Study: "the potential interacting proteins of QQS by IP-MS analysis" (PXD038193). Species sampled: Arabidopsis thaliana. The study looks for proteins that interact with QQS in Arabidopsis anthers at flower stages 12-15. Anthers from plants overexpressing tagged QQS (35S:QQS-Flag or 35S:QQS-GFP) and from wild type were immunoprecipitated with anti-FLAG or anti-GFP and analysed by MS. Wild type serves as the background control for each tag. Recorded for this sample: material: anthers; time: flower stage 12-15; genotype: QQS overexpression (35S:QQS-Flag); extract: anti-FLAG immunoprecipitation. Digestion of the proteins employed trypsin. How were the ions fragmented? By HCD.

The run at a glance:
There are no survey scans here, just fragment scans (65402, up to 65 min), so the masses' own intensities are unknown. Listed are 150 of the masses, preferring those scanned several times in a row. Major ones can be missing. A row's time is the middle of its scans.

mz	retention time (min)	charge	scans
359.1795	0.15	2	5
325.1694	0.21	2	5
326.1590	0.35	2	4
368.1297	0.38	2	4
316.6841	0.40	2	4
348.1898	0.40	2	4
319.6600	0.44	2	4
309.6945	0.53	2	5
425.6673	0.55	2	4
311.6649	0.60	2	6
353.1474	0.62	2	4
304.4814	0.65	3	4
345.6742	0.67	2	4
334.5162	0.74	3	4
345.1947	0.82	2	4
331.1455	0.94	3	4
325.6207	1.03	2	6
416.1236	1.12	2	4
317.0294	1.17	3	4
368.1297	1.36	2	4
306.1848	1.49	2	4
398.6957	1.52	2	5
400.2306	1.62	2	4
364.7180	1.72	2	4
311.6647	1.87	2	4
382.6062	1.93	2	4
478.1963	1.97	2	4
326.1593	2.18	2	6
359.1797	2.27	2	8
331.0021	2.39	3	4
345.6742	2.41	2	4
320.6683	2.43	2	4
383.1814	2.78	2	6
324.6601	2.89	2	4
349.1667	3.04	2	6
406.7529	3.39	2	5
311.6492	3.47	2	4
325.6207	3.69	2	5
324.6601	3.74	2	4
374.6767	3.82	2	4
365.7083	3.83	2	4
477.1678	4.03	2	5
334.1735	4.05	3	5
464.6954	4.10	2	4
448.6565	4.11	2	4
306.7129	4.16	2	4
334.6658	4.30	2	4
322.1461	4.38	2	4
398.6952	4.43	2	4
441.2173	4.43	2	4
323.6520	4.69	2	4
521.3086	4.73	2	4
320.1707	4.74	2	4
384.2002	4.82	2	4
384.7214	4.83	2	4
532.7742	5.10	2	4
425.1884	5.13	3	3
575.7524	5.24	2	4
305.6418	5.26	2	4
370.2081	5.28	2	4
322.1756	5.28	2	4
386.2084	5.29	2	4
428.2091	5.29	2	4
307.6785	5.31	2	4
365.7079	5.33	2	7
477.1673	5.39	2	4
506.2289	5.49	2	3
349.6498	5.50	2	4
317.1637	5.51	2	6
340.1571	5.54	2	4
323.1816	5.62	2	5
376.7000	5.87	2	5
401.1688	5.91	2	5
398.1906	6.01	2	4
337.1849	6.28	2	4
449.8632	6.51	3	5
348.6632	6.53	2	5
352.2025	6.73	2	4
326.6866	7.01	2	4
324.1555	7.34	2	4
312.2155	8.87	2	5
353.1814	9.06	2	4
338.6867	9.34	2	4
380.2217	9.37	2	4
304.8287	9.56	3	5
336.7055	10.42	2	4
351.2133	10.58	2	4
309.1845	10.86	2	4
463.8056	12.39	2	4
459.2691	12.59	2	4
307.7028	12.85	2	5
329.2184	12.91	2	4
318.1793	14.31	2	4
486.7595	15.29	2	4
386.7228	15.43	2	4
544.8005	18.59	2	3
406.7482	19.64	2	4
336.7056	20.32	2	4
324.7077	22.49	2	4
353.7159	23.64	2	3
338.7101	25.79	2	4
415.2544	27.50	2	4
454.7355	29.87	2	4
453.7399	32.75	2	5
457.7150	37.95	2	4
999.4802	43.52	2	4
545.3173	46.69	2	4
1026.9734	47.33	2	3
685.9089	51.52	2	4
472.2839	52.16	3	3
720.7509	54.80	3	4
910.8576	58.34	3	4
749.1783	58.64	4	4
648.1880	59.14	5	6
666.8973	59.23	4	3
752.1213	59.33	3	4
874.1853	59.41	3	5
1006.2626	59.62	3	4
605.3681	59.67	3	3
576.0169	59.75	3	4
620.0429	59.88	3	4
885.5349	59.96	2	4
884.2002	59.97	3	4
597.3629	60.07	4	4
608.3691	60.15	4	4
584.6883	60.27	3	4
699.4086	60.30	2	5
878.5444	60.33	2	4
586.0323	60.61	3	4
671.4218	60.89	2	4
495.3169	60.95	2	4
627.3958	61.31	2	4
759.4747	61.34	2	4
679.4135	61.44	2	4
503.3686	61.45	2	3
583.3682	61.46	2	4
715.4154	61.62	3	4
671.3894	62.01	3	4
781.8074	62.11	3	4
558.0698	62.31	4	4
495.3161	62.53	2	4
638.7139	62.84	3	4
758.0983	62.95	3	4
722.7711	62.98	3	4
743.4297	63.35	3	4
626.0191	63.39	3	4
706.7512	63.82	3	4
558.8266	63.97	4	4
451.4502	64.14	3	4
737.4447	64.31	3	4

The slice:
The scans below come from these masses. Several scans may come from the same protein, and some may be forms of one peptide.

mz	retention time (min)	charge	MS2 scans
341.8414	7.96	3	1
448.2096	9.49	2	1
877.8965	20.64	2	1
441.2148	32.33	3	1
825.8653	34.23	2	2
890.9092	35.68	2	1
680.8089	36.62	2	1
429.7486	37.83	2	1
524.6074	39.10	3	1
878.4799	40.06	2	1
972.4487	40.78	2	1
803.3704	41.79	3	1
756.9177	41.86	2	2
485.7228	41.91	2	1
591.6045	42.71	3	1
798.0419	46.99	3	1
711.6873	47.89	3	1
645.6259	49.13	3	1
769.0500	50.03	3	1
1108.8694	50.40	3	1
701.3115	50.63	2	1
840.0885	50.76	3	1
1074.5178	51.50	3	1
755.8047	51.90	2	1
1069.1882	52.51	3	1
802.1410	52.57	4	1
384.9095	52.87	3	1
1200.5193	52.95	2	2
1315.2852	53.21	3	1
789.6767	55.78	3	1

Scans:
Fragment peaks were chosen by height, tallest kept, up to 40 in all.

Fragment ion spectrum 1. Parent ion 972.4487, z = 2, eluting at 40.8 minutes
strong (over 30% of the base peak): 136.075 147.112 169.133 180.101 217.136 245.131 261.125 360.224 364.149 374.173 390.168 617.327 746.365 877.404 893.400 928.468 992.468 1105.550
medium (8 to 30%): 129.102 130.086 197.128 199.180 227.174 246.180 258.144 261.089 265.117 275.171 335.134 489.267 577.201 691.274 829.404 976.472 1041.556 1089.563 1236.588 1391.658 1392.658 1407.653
Sequence: LMEYGNMLVM(ox)EQENVK, high, 90%; or LMEYGNM(ox)LVMEQENVK, very low, 10%
These differ only in where the modification sits.
Fragment ions for the leading candidate: 129.102: y1-H2O | 130.086: y1-NH3 | 136.075: Imm-Y | 147.112: y1 | 217.136: a2 | 245.131: b2 | 246.180: y2 | 261.089: internal-ME | 335.134: internal-YGN | 360.224: y3 | 374.173: b3 | 489.267: y4 | 617.327: y5 | 691.274: b6-NH3 | 746.365: y6 | 829.404: y7-CH4SO | 893.400: y7 | 928.468: y8-CH4SO | 992.468: y8 | 1041.556: y9-CH4SO | 1105.550: y9 | 1236.588: y10 | 1407.653: y12

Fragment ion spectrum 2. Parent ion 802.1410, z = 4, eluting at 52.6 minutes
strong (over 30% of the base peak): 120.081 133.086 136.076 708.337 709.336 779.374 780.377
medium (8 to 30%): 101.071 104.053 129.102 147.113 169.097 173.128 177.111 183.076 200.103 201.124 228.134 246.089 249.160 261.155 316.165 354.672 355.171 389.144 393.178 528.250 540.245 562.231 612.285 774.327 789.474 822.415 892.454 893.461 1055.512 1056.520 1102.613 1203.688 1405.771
Sequence: TVNNQMVNATLMNIADNPTNVQLPGMYNK, low, 60%
Fragment ions: 101.071: Imm-Q | 104.053: Imm-M | 129.102: y1-H2O | 136.076: Imm-Y | 147.113: y1 | 173.128: a2 | 201.124: b2 | 261.155: y2 | 355.171: y6^2 | 540.245: b5-NH3 | 612.285: y5 | 709.336: y6 | 822.415: y7

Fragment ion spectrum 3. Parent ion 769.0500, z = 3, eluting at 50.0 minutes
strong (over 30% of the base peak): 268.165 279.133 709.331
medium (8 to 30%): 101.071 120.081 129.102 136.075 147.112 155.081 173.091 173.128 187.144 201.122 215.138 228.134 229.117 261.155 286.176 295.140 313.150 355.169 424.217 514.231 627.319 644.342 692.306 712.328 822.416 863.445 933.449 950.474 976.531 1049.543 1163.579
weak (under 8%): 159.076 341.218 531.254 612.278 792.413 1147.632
Sequence: ATLMNIADNPTNVQLPGMYNK, very high, 99%
Fragment ions: 101.071: Imm-Q | 129.102: y1-H2O | 136.075: Imm-Y | 147.112: y1 | 155.081: b2-H2O | 173.091: b2 | 187.144: internal-TL-CO | 215.138: internal-TL | 228.134: internal-NI | 261.155: y2 | 268.165: b3-H2O | 286.176: b3 | 295.140: internal-NPT-H2O | 313.150: internal-NPT | 341.218: internal-VQL | 355.169: y6^2 | 424.217: y3 | 514.231: b5-NH3 | 531.254: b5 | 612.278: y5 | 627.319: b6-NH3 | 644.342: b6 | 692.306: y6-NH3 | 709.331: y6 | 822.416: y7 | 933.449: y8-NH3 | 950.474: y8 | 1049.543: y9 | 1163.579: y10

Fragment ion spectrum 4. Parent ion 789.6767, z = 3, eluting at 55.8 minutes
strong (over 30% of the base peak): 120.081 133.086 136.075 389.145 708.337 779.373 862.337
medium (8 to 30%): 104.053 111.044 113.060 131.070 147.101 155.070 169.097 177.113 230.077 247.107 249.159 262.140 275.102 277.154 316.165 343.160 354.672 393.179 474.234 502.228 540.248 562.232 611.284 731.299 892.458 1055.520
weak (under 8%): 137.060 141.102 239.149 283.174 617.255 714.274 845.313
Sequence: (pyro)-QYNLDNMMDGFYIAPAFMDK, very high, 99%
Fragment ions: 104.053: Imm-M | 120.081: Imm-F | 136.075: Imm-Y | 141.102: internal-AP-CO | 169.097: internal-AP | 230.077: internal-DN | 247.107: a2 | 249.159: internal-YI-CO | 262.140: y2 | 275.102: b2 | 277.154: internal-YI | 316.165: internal-PAF | 343.160: internal-NLD | 354.672: y6^2 | 389.145: b3 | 393.179: y3 | 474.234: a4 | 502.228: b4 | 540.248: y4 | 562.232: internal-PAFMD | 611.284: y5 | 617.255: b5 | 708.337: y6 | 714.274: b6-NH3 | 731.299: b6 | 779.373: y7 | 845.313: b7-NH3 | 862.337: b7 | 892.458: y8 | 1055.520: y9

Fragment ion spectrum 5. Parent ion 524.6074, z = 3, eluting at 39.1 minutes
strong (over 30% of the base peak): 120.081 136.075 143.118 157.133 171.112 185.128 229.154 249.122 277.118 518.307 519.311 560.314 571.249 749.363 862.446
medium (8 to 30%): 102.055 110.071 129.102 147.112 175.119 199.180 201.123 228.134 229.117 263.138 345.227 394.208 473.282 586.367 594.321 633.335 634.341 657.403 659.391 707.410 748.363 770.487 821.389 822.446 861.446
Sequence: AVLSSYEYVSQGLR, very high, 99%
Fragment ions: 102.055: Imm-E | 136.075: Imm-Y | 143.118: a2 | 171.112: b2 | 175.119: y1 | 345.227: y3 | 473.282: y4 | 560.314: y5 | 822.446: y7

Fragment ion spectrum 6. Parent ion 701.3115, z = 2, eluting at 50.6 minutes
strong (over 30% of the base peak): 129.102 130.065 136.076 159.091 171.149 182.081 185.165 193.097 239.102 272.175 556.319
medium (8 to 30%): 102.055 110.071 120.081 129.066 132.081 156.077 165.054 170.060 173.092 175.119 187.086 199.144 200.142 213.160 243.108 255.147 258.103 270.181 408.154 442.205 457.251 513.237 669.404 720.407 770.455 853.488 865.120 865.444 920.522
Sequence: VVAWYDNEWGY, low, 60%
Fragment ions: 102.055: Imm-E | 136.076: Imm-Y | 159.091: Imm-W | 171.149: a2 | 182.081: y1 | 199.144: b2 | 239.102: y2 | 270.181: b3

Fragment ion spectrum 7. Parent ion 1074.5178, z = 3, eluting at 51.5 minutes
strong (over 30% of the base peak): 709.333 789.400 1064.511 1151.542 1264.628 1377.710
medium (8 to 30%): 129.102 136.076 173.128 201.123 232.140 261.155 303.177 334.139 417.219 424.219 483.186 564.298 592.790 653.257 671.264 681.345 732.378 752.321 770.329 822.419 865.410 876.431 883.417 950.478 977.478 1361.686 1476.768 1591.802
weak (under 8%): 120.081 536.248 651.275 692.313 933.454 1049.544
Sequence: TVNNQM(ox)VNATLMNIADNPTNVQLPGMYNK, low, 50%; or TVNNQMVNATLM(ox)NIADNPTNVQLPGMYNK, low, 40%
These differ only in where the modification sits.
Fragment ions for the leading candidate: 129.102: y1-H2O | 136.076: Imm-Y | 173.128: a2 | 201.123: b2 | 261.155: y2 | 417.219: internal-ATLM | 424.219: y3 | 681.345: y12^2 | 692.313: y6-NH3 | 709.333: y6 | 822.419: y7 | 933.454: y8-NH3 | 950.478: y8 | 1049.544: y9 | 1264.628: y11 | 1361.686: y12

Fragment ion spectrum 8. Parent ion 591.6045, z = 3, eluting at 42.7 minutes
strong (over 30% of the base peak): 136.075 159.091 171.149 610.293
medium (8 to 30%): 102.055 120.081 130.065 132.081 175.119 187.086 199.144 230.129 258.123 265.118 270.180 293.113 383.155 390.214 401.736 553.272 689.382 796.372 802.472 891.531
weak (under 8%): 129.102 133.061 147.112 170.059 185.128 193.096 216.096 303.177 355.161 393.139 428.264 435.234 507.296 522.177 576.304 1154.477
Sequence: VVAWYDNEWGYSQR, very high, 99%
Fragment ions: 102.055: Imm-E | 136.075: Imm-Y | 159.091: Imm-W | 171.149: a2 | 175.119: y1 | 199.144: b2 | 216.096: internal-SQ | 230.129: internal-AW-CO | 258.123: internal-AW | 270.180: b3 | 303.177: y2 | 393.139: internal-YDN | 553.272: y4 | 610.293: y5 | 796.372: y6 | 1154.477: y9

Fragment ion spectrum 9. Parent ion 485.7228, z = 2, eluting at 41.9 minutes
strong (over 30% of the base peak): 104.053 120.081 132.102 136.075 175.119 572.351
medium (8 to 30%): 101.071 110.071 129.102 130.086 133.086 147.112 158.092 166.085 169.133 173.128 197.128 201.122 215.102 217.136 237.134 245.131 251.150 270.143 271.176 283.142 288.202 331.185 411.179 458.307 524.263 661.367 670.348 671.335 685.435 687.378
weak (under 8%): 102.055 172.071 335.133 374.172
Sequence: unknown

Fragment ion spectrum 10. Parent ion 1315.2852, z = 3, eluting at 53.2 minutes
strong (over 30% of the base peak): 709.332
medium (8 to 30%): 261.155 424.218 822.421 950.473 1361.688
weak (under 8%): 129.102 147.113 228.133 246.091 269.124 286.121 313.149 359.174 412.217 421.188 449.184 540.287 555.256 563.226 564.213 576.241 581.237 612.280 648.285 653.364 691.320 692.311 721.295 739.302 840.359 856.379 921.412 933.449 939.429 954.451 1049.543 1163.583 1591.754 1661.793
Against scan 3, the neutral mass is about 1638.71 Da heavier. The peaks in common include scan 3's y2, y3, y5, y6, y7, y8, y9 and y10.
Sequence: MGGTTQYTVNNQMVNATLMNIADNPTNVQLPGMYNK, high, 90%
Fragment ions: 129.102: y1-H2O | 147.113: y1 | 228.133: internal-NI | 246.091: b3 | 261.155: y2 | 286.121: internal-PGM | 313.149: internal-NPT | 359.174: internal-QMV | 412.217: internal-PTNV | 424.218: y3 | 449.184: internal-PGMY | 555.256: y4 | 563.226: internal-PGMYN | 576.241: b6 | 612.280: y5 | 653.364: internal-PTNVQL | 692.311: y6-NH3 | 709.332: y6 | 721.295: b7-H2O | 739.302: b7 | 822.421: y7 | 840.359: b8 | 921.412: b9-H2O | 933.449: y8-NH3 | 939.429: b9 | 950.473: y8 | 1049.543: y9 | 1163.583: y10 | 1361.688: y12 | 1661.793: y15

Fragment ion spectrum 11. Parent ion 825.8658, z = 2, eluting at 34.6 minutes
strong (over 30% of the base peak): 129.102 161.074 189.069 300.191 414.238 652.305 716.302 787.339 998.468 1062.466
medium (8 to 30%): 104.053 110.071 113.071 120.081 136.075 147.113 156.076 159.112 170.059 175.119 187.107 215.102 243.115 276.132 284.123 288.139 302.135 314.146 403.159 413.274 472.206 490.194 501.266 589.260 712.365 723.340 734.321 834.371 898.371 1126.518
Sequence: GMVDSVFQAPM(ox)GTGTH, very high, 98%
Fragment ions: 104.053: Imm-M | 110.071: Imm-H | 120.081: Imm-F | 156.076: y1 | 159.112: internal-SV-CO | 161.074: a2 | 187.107: internal-SV | 189.069: b2 | 215.102: internal-VD | 276.132: internal-FQ | 284.123: internal-VDS-H2O | 288.139: b3 | 302.135: internal-VDS | 314.146: y3 | 403.159: b4 | 472.206: y5 | 490.194: b5 | 589.260: b6 | 652.305: y7-CH4SO | 716.302: y7 | 723.340: y8-CH4SO | 787.339: y8 | 898.371: y9-NH3 | 998.468: y10-CH4SO | 1062.466: y10

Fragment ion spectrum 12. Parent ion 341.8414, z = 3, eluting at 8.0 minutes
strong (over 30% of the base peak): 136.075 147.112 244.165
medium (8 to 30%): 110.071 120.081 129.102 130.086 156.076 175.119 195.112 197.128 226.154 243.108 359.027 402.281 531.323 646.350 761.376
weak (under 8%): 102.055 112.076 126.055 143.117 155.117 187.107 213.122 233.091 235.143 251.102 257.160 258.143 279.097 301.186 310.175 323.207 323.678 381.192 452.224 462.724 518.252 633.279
Sequence: VYDDEVRK, very high, 99%
Fragment ions: 102.055: Imm-E | 129.102: y1-H2O | 130.086: y1-NH3 | 136.075: Imm-Y | 147.112: y1 | 235.143: a2 | 251.102: internal-YD-CO | 257.160: y4-H2O^2 | 279.097: internal-YD | 323.678: y5^2 | 381.192: y6^2 | 402.281: y3 | 462.724: y7^2 | 531.323: y4 | 646.350: y5 | 761.376: y6

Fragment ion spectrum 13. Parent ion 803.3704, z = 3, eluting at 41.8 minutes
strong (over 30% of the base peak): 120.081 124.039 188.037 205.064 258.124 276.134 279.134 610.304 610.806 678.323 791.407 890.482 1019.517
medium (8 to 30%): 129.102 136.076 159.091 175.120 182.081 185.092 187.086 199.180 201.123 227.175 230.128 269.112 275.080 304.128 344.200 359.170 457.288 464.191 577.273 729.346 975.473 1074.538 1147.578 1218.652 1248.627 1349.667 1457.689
Sequence: GM(ox)VDSVFQAPMGTGTHHAVLSSY, low, 60%
Fragment ions: 120.081: Imm-F | 136.076: Imm-Y | 182.081: y1 | 205.064: b2 | 269.112: y2 | 276.134: a3 | 304.128: b3 | 729.346: y14^2 | 1457.689: y14

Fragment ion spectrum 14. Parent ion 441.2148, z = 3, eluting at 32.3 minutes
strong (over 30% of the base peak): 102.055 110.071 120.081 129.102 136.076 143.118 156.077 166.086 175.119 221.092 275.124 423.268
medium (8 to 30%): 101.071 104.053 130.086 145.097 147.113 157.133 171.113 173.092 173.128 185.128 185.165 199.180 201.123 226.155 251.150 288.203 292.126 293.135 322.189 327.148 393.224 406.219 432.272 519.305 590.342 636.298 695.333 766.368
Sequence: GLTAEDVNEAFR, high, 90%
Fragment ions: 102.055: Imm-E | 120.081: Imm-F | 143.118: a2 | 171.113: b2 | 175.119: y1 | 322.189: y2 | 393.224: y3

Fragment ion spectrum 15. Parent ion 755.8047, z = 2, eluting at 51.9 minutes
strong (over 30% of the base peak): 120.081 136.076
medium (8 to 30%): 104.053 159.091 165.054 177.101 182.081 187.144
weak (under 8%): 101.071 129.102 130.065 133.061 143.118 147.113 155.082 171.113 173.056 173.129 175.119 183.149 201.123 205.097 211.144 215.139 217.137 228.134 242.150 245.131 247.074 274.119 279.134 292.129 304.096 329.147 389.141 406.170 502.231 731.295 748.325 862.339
Sequence: QYNLDNMMDGFY, high, 85%
Fragment ions: 101.071: a1 | 104.053: Imm-M | 120.081: Imm-F | 136.076: Imm-Y | 173.056: internal-DG | 177.101: internal-GF-CO | 182.081: y1 | 205.097: internal-GF | 228.134: internal-NL | 247.074: internal-MD | 274.119: b2-H2O | 292.129: b2 | 304.096: internal-MDG | 329.147: y2 | 389.141: b3-NH3 | 406.170: b3 | 502.231: b4-NH3 | 731.295: b6-NH3 | 748.325: b6 | 862.339: b7-NH3

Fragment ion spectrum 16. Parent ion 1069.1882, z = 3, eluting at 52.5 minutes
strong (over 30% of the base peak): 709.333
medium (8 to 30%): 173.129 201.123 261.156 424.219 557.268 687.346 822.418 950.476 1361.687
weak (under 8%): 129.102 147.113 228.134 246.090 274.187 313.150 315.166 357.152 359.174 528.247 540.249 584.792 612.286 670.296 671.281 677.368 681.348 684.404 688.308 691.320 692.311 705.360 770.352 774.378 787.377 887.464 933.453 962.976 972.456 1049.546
Compared with scan 10, this peptide measures about 738.29 Da lighter. Recurring here: scan 10's y2, y3, y5, y6, y7, y8, y9 and y12.
Sequence: TVNNQMVNATLMNIADNPTNVQLPGMYNK, very high, 99%
Fragment ions: 129.102: y1-H2O | 147.113: y1 | 173.129: a2 | 201.123: b2 | 228.134: internal-NI | 246.090: internal-MN | 261.156: y2 | 313.150: internal-NPT | 315.166: b3 | 357.152: internal-NNQ | 359.174: internal-QMV | 424.219: y3 | 557.268: b5 | 612.286: y5 | 670.296: b6-H2O | 671.281: b6-NH3 | 681.348: y12^2 | 688.308: b6 | 692.311: y6-NH3 | 709.333: y6 | 770.352: b7-NH3 | 787.377: b7 | 822.418: y7 | 933.453: y8-NH3 | 950.476: y8 | 972.456: b9 | 1049.546: y9 | 1361.687: y12

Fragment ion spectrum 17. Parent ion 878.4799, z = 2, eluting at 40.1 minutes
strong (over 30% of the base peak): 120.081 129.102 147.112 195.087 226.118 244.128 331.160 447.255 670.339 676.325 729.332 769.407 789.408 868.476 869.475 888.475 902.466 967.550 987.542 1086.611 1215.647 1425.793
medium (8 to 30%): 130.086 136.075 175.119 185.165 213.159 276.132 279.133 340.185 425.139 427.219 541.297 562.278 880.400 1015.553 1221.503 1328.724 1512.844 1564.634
Sequence: KDSPLEVVVLNDSGGVK, very high, 99%
Fragment ions: 129.102: y1-H2O | 130.086: y1-NH3 | 147.112: y1 | 185.165: internal-VL-CO | 213.159: internal-VL | 226.118: b2-H2O | 244.128: b2 | 331.160: b3 | 340.185: internal-PLE | 427.219: internal-SPLE | 447.255: y5 | 541.297: b5 | 562.278: y6 | 670.339: b6 | 676.325: y7 | 769.407: b7 | 789.408: y8 | 868.476: b8 | 869.475: precursor-H2O^2 | 888.475: y9 | 967.550: b9 | 987.542: y10 | 1086.611: y11 | 1215.647: y12 | 1425.793: y14

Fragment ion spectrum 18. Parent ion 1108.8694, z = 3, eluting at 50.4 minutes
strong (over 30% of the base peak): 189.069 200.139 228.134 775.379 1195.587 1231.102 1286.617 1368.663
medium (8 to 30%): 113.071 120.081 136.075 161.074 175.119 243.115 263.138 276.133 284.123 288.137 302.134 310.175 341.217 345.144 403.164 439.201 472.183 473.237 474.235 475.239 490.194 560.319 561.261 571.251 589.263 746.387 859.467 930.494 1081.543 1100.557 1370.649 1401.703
Against scan 11, the neutral mass is about 1673.87 Da heavier. Shared peaks include that scan's b2, b3, b4, b5 and b6.
Sequence: GMVDSVFQAPMGTGTHHAVLSSYEYVSQGLR, high, 90%
Fragment ions: 120.081: Imm-F | 136.075: Imm-Y | 161.074: a2 | 175.119: y1 | 189.069: b2 | 263.138: internal-YV | 276.133: internal-FQ | 284.123: internal-VDS-H2O | 288.137: b3 | 302.134: internal-VDS | 403.164: b4 | 472.183: b5-H2O | 490.194: b5 | 560.319: y5 | 571.251: b6-H2O | 589.263: b6 | 1081.543: y20^2 | 1195.587: y22^2 | 1231.102: y23^2 | 1286.617: y24-NH3^2 | 1368.663: y25^2 | 1401.703: y12

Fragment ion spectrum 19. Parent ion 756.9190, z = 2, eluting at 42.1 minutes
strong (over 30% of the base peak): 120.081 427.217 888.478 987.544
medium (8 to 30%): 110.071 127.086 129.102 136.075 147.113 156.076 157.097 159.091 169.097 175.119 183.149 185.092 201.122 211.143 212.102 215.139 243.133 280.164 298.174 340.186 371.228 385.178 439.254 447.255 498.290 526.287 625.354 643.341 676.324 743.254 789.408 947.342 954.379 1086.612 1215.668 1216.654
Relative to scan 17, this peptide measures about 243.12 Da lighter. Recurring here: scan 17's y1, y5, y7, y8, y9, y10 and y11. Shifted by that mass: scan 17's b5 to 298.174 (b3 here), b6 to 427.217 (b4 here), b7 to 526.287 (b5 here), b8 to 625.354 (b6 here).
Sequence: SPLEVVVLNDSGGVK, very high, 99%
Fragment ions: 129.102: y1-H2O | 147.113: y1 | 157.097: a2 | 183.149: internal-PL-CO | 185.092: b2 | 211.143: internal-PL | 215.139: internal-LE-CO | 243.133: internal-LE | 280.164: b3-H2O | 298.174: b3 | 340.186: internal-PLE | 427.217: b4 | 439.254: internal-PLEV | 447.255: y5 | 498.290: a5 | 526.287: b5 | 625.354: b6 | 676.324: y7 | 789.408: y8 | 888.478: y9 | 987.544: y10 | 1086.612: y11

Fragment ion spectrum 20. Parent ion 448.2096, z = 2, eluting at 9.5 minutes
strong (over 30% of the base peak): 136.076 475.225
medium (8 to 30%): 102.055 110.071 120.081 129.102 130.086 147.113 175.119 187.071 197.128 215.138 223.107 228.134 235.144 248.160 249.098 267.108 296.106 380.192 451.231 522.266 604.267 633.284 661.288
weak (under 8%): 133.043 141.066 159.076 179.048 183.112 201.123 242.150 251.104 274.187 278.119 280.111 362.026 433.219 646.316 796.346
Sequence: VYDDEVR, high, 95%
Fragment ions: 102.055: Imm-E | 136.076: Imm-Y | 175.119: y1 | 235.144: a2 | 274.187: y2 | 633.284: y5 | 796.346: y6
Probable second peptide in the scan: EHIAAYGEGNER [z=3] - 267.108: b2 | 380.192: b3 | 451.231: b4 | 475.225: y4 | 522.266: b5 | 604.267: y5 | 661.288: y6

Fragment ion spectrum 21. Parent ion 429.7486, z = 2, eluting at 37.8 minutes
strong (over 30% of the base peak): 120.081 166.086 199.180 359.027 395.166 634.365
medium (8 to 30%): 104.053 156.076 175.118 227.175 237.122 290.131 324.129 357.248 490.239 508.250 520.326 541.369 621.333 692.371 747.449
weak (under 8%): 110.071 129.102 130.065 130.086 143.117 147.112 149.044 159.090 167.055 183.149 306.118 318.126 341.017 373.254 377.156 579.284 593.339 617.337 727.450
Sequence: MWLAPIK, high, 90%
Fragment ions: 104.053: Imm-M | 129.102: y1-H2O | 130.086: y1-NH3 | 147.112: y1 | 159.090: Imm-W | 290.131: a2 | 318.126: b2 | 357.248: y3 | 541.369: y5 | 727.450: y6

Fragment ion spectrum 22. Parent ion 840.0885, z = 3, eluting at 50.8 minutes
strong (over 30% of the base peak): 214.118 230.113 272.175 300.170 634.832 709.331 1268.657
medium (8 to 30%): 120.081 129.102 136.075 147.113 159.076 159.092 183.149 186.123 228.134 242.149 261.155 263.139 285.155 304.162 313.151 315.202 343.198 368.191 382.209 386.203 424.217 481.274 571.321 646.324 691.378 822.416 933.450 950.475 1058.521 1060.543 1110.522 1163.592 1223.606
Compared with scan 3, this peptide measures about 213.12 Da heavier. Shared peaks include that scan's y1, y2, y3, y6, y7, y8 and y10. Shifted by that mass: scan 3's b2 to 386.203 (b4 here).
Sequence: VNATLMNIADNPTNVQLPGMYNK, high, 90%
Fragment ions: 129.102: y1-H2O | 136.075: Imm-Y | 147.113: y1 | 186.123: a2 | 214.118: b2 | 228.134: internal-NI | 242.149: internal-QL | 261.155: y2 | 285.155: b3 | 313.151: internal-NPT | 368.191: b4-H2O | 386.203: b4 | 424.217: y3 | 481.274: b5-H2O | 709.331: y6 | 822.416: y7 | 933.450: y8-NH3 | 950.475: y8 | 1058.521: y19-NH3^2 | 1163.592: y10

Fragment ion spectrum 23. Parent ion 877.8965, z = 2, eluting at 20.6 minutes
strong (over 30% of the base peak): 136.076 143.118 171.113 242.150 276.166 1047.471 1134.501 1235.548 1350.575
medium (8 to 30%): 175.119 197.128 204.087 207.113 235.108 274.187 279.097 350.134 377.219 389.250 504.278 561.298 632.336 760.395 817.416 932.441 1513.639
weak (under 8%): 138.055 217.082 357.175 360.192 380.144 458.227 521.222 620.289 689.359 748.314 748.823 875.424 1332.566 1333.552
Sequence: GLAYDTSDD(cam)QQDITR, low, 50%; or GLAYDTSDDQQD(cam)ITR, very low, 10%; or GLAYDTSD(cam)DQQDITR, very low, 10%
These differ only in where the modification sits.
Fragment ions for the leading candidate: 136.076: Imm-Y | 143.118: a2 | 171.113: b2 | 175.119: y1 | 207.113: internal-AY-CO | 217.082: internal-DT | 235.108: internal-AY | 242.150: b3 | 276.166: y2 | 279.097: internal-YD | 350.134: internal-AYD | 357.175: internal-QDI | 380.144: internal-YDT | 389.250: y3 | 458.227: internal-QDIT | 504.278: y4 | 632.336: y5 | 748.314: y12-H2O^2 | 760.395: y6 | 932.441: y7 | 1047.471: y8 | 1134.501: y9 | 1235.548: y10 | 1332.566: y11-H2O | 1333.552: y11-NH3 | 1350.575: y11 | 1513.639: y12

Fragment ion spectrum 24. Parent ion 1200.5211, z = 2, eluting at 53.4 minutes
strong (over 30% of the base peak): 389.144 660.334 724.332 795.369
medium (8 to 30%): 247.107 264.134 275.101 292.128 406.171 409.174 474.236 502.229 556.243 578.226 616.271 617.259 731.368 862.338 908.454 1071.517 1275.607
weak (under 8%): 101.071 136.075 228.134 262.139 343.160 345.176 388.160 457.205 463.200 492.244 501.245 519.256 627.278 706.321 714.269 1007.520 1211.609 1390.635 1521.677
Against scan 15, this peptide measures about 889.43 Da heavier. Shared peaks include that scan's b2 and b3. Moved by the same mass: scan 15's y1 to 1071.517 (y9 here).
Sequence: QYNLDNMMDGFYIAPAFM(ox)DK, very high, 99%
Fragment ions: 101.071: a1 | 136.075: Imm-Y | 228.134: internal-NL | 262.139: y2 | 264.134: a2 | 275.101: b2-NH3 | 292.128: b2 | 343.160: internal-NLD | 345.176: y3-CH4SO | 388.160: b3-H2O | 389.144: b3-NH3 | 406.171: b3 | 409.174: y3 | 457.205: internal-NLDN | 463.200: internal-PAFM(ox) | 492.244: y4-CH4SO | 501.245: b4-H2O | 502.229: b4-NH3 | 519.256: b4 | 556.243: y4 | 578.226: internal-PAFM(ox)D | 616.271: b5-H2O | 617.259: b5-NH3 | 627.278: y5 | 660.334: y6-CH4SO | 706.321: y6-H2O | 724.332: y6 | 731.368: y7-CH4SO | 795.369: y7 | 862.338: b7-NH3 | 908.454: y8 | 1007.520: y9-CH4SO | 1071.517: y9 | 1211.609: y11-CH4SO | 1275.607: y11 | 1390.635: y12 | 1521.677: y13

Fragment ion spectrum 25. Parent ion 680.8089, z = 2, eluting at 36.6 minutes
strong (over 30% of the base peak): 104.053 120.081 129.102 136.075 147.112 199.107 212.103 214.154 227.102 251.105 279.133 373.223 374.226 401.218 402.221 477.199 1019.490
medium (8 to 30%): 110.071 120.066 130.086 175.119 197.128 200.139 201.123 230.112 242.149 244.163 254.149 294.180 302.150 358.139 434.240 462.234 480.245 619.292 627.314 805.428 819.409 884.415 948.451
Sequence: EGPPVFEQPEMT, high, 90%
Fragment ions: 104.053: Imm-M | 120.066: y1 | 120.081: Imm-F | 251.105: y2 | 294.180: internal-PPV | 462.234: b5-H2O | 477.199: y4 | 480.245: b5 | 627.314: b6 | 884.415: b8

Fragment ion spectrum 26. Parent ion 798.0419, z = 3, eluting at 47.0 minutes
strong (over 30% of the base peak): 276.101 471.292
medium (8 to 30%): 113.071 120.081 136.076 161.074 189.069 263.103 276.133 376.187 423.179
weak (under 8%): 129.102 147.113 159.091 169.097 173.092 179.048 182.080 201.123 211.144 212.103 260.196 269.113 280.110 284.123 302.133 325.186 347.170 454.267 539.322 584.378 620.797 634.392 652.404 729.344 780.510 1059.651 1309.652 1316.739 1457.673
Sequence: GMVDSVFQAPMGTGTHHAVLSSY, low, 60%
Fragment ions: 120.081: Imm-F | 136.076: Imm-Y | 161.074: a2 | 182.080: y1 | 189.069: b2 | 269.113: y2 | 729.344: y14^2 | 1457.673: y14

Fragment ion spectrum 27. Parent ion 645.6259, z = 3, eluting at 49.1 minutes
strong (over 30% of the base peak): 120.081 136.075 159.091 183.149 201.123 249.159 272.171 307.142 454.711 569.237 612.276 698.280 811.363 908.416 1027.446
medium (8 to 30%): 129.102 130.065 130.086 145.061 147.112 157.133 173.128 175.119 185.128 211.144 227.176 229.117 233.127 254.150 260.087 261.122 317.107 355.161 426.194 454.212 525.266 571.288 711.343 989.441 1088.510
Sequence: WPGAEAVGSGDPLEDFC(cam)K, very high, 99%
Fragment ions: 120.081: Imm-F | 129.102: y1-H2O | 130.086: y1-NH3 | 145.061: internal-GS | 147.112: y1 | 159.091: Imm-W | 183.149: internal-PL-CO | 211.144: internal-PL | 260.087: internal-SGD | 307.142: y2 | 317.107: internal-GSGD | 355.161: internal-PGAE | 426.194: internal-PGAEA | 454.212: y3 | 454.711: y7^2 | 525.266: internal-PGAEAV | 569.237: y4 | 612.276: b6 | 698.280: y5 | 711.343: b7 | 811.363: y6 | 908.416: y7 | 1027.446: b11

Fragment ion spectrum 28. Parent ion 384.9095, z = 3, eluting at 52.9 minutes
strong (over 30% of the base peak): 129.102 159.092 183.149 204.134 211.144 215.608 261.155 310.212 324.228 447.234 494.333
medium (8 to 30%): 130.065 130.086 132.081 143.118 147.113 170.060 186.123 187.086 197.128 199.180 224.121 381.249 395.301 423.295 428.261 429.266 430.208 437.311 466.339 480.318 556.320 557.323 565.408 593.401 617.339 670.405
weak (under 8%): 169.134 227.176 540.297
Sequence: VPLILGIWGGK, very high, 99%
Fragment ions: 129.102: y1-H2O | 130.086: y1-NH3 | 147.113: y1 | 159.092: Imm-W | 169.134: a2 | 183.149: internal-PL-CO | 186.123: y2-H2O | 197.128: b2 | 199.180: internal-LI-CO | 204.134: y2 | 211.144: internal-PL | 215.608: y4-NH3^2 | 224.121: y4^2 | 227.176: internal-LI | 261.155: y3 | 310.212: b3 | 324.228: internal-PLI | 395.301: a4 | 423.295: b4 | 430.208: y4-NH3 | 437.311: internal-PLIL | 447.234: y4 | 494.333: internal-PLILG | 565.408: a6 | 593.401: b6 | 617.339: y6

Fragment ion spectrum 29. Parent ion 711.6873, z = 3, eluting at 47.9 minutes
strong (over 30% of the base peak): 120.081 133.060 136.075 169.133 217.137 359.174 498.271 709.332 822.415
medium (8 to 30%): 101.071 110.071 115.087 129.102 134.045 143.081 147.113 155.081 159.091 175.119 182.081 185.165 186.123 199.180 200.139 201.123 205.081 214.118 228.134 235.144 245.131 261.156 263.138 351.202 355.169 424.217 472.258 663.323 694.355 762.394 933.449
Against scan 3, the neutral mass is about 172.09 Da lighter. The peaks in common include that scan's y1, y2, y3, y6, y6^2 and y7. Moved by the same mass: scan 3's b5 to 359.174 (b3 here), b6 to 472.258 (b4 here).
Sequence: LMNIADNPTNVQLPGMYNK, high, 90%
Fragment ions: 101.071: Imm-Q | 129.102: y1-H2O | 136.075: Imm-Y | 147.113: y1 | 217.137: a2 | 245.131: b2 | 261.156: y2 | 355.169: y6^2 | 359.174: b3 | 424.217: y3 | 472.258: b4 | 709.332: y6 | 822.415: y7 | 933.449: y8-NH3

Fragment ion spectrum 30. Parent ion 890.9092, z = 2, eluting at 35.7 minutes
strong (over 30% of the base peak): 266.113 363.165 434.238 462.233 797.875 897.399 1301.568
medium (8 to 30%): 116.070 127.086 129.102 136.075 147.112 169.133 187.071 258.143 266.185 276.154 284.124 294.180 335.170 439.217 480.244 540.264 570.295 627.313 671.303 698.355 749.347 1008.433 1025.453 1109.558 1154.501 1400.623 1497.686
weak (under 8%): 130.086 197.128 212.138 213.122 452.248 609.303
Compared with scan 25, the neutral mass is about 420.20 Da heavier. Shared peaks include that scan's b5 and b6. Shifted by that mass: scan 25's y1 to 540.264 (y4 here), y2 to 671.303 (y5 here), y4 to 897.399 (y7 here).
Sequence: EGPPVFEQPEMTYEK, very high, 99%
Fragment ions: 129.102: y1-H2O | 130.086: y1-NH3 | 136.075: Imm-Y | 147.112: y1 | 169.133: internal-PV-CO | 187.071: b2 | 197.128: internal-PV | 258.143: y2-H2O | 266.113: b3-H2O | 276.154: y2 | 284.124: b3 | 294.180: internal-PPV | 363.165: b4-H2O | 439.217: y3 | 452.248: a5 | 462.233: b5-H2O | 480.244: b5 | 540.264: y4 | 609.303: b6-H2O | 627.313: b6 | 671.303: y5 | 749.347: y12^2 | 797.875: y13^2 | 897.399: y7 | 1008.433: y8-NH3 | 1025.453: y8 | 1154.501: y9 | 1301.568: y10 | 1400.623: y11 | 1497.686: y12

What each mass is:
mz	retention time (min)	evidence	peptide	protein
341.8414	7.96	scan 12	VYDDEVRK	RCA
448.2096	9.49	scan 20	VYDDEVR	RCA
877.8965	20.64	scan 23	GLAYDTSDD(cam)QQDITR (uncertain)	RCA, if the peptide is right
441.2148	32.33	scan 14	GLTAEDVNEAFR	GAPB
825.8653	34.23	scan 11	GMVDSVFQAPM(ox)GTGTH	RCA
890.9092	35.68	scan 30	EGPPVFEQPEMTYEK	RCA
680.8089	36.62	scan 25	EGPPVFEQPEMT	RCA
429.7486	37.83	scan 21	MWLAPIK	PRMT10
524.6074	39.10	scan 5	AVLSSYEYVSQGLR	RCA
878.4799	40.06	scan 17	KDSPLEVVVLNDSGGVK	GAPB
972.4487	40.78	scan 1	LMEYGNMLVM(ox)EQENVK (site uncertain)	RCA
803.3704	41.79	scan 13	GM(ox)VDSVFQAPMGTGTHHAVLSSY (uncertain)	RCA, if the peptide is right
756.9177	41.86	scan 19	SPLEVVVLNDSGGVK	GAPB
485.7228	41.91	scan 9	not assigned	-
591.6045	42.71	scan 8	VVAWYDNEWGYSQR	GAPB
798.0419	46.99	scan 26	GMVDSVFQAPMGTGTHHAVLSSY (uncertain)	RCA, if the peptide is right
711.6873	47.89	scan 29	LMNIADNPTNVQLPGMYNK	RCA
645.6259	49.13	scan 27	WPGAEAVGSGDPLEDFC(cam)K	GAPB
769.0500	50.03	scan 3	ATLMNIADNPTNVQLPGMYNK	RCA
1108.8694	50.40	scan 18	GMVDSVFQAPMGTGTHHAVLSSYEYVSQGLR	RCA
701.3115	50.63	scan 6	VVAWYDNEWGY (uncertain)	GAPB, if the peptide is right
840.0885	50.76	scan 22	VNATLMNIADNPTNVQLPGMYNK	RCA
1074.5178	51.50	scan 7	TVNNQM(ox)VNATLMNIADNPTNVQLPGMYNK (site uncertain)	RCA
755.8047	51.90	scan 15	QYNLDNMMDGFY	RCA
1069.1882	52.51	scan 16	TVNNQMVNATLMNIADNPTNVQLPGMYNK	RCA
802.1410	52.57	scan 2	TVNNQMVNATLMNIADNPTNVQLPGMYNK (uncertain)	RCA, if the peptide is right
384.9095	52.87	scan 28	VPLILGIWGGK	RCA
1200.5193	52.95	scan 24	QYNLDNMMDGFYIAPAFM(ox)DK	RCA
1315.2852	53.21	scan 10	MGGTTQYTVNNQMVNATLMNIADNPTNVQLPGMYNK	RCA
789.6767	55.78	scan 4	(pyro)-QYNLDNMMDGFYIAPAFMDK	RCA

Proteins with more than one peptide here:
- Scans 1, 3, 4, 5, 7, 10, 11, 12, 15, 16, 18, 20, 22, 24, 25, 28, 29 and 30: 16 peptides of Ribulose bisphosphate carboxylase/oxygenase activase, chloroplastic (RCA, P10896). These scans cover residues 90-140, 157-167, 237-272, 352-359 and 378-408 of its 474 residues. Scans 2, 13, 23 and 26 may belong here too.
- Scans 8, 14, 17, 19 and 27: 5 peptides of Glyceraldehyde-3-phosphate dehydrogenase GAPB, chloroplastic (GAPB, P25857). These scans cover residues 104-120, 335-346, 393-406 and 418-435 of its 447 residues. Scan 6 may belong here too.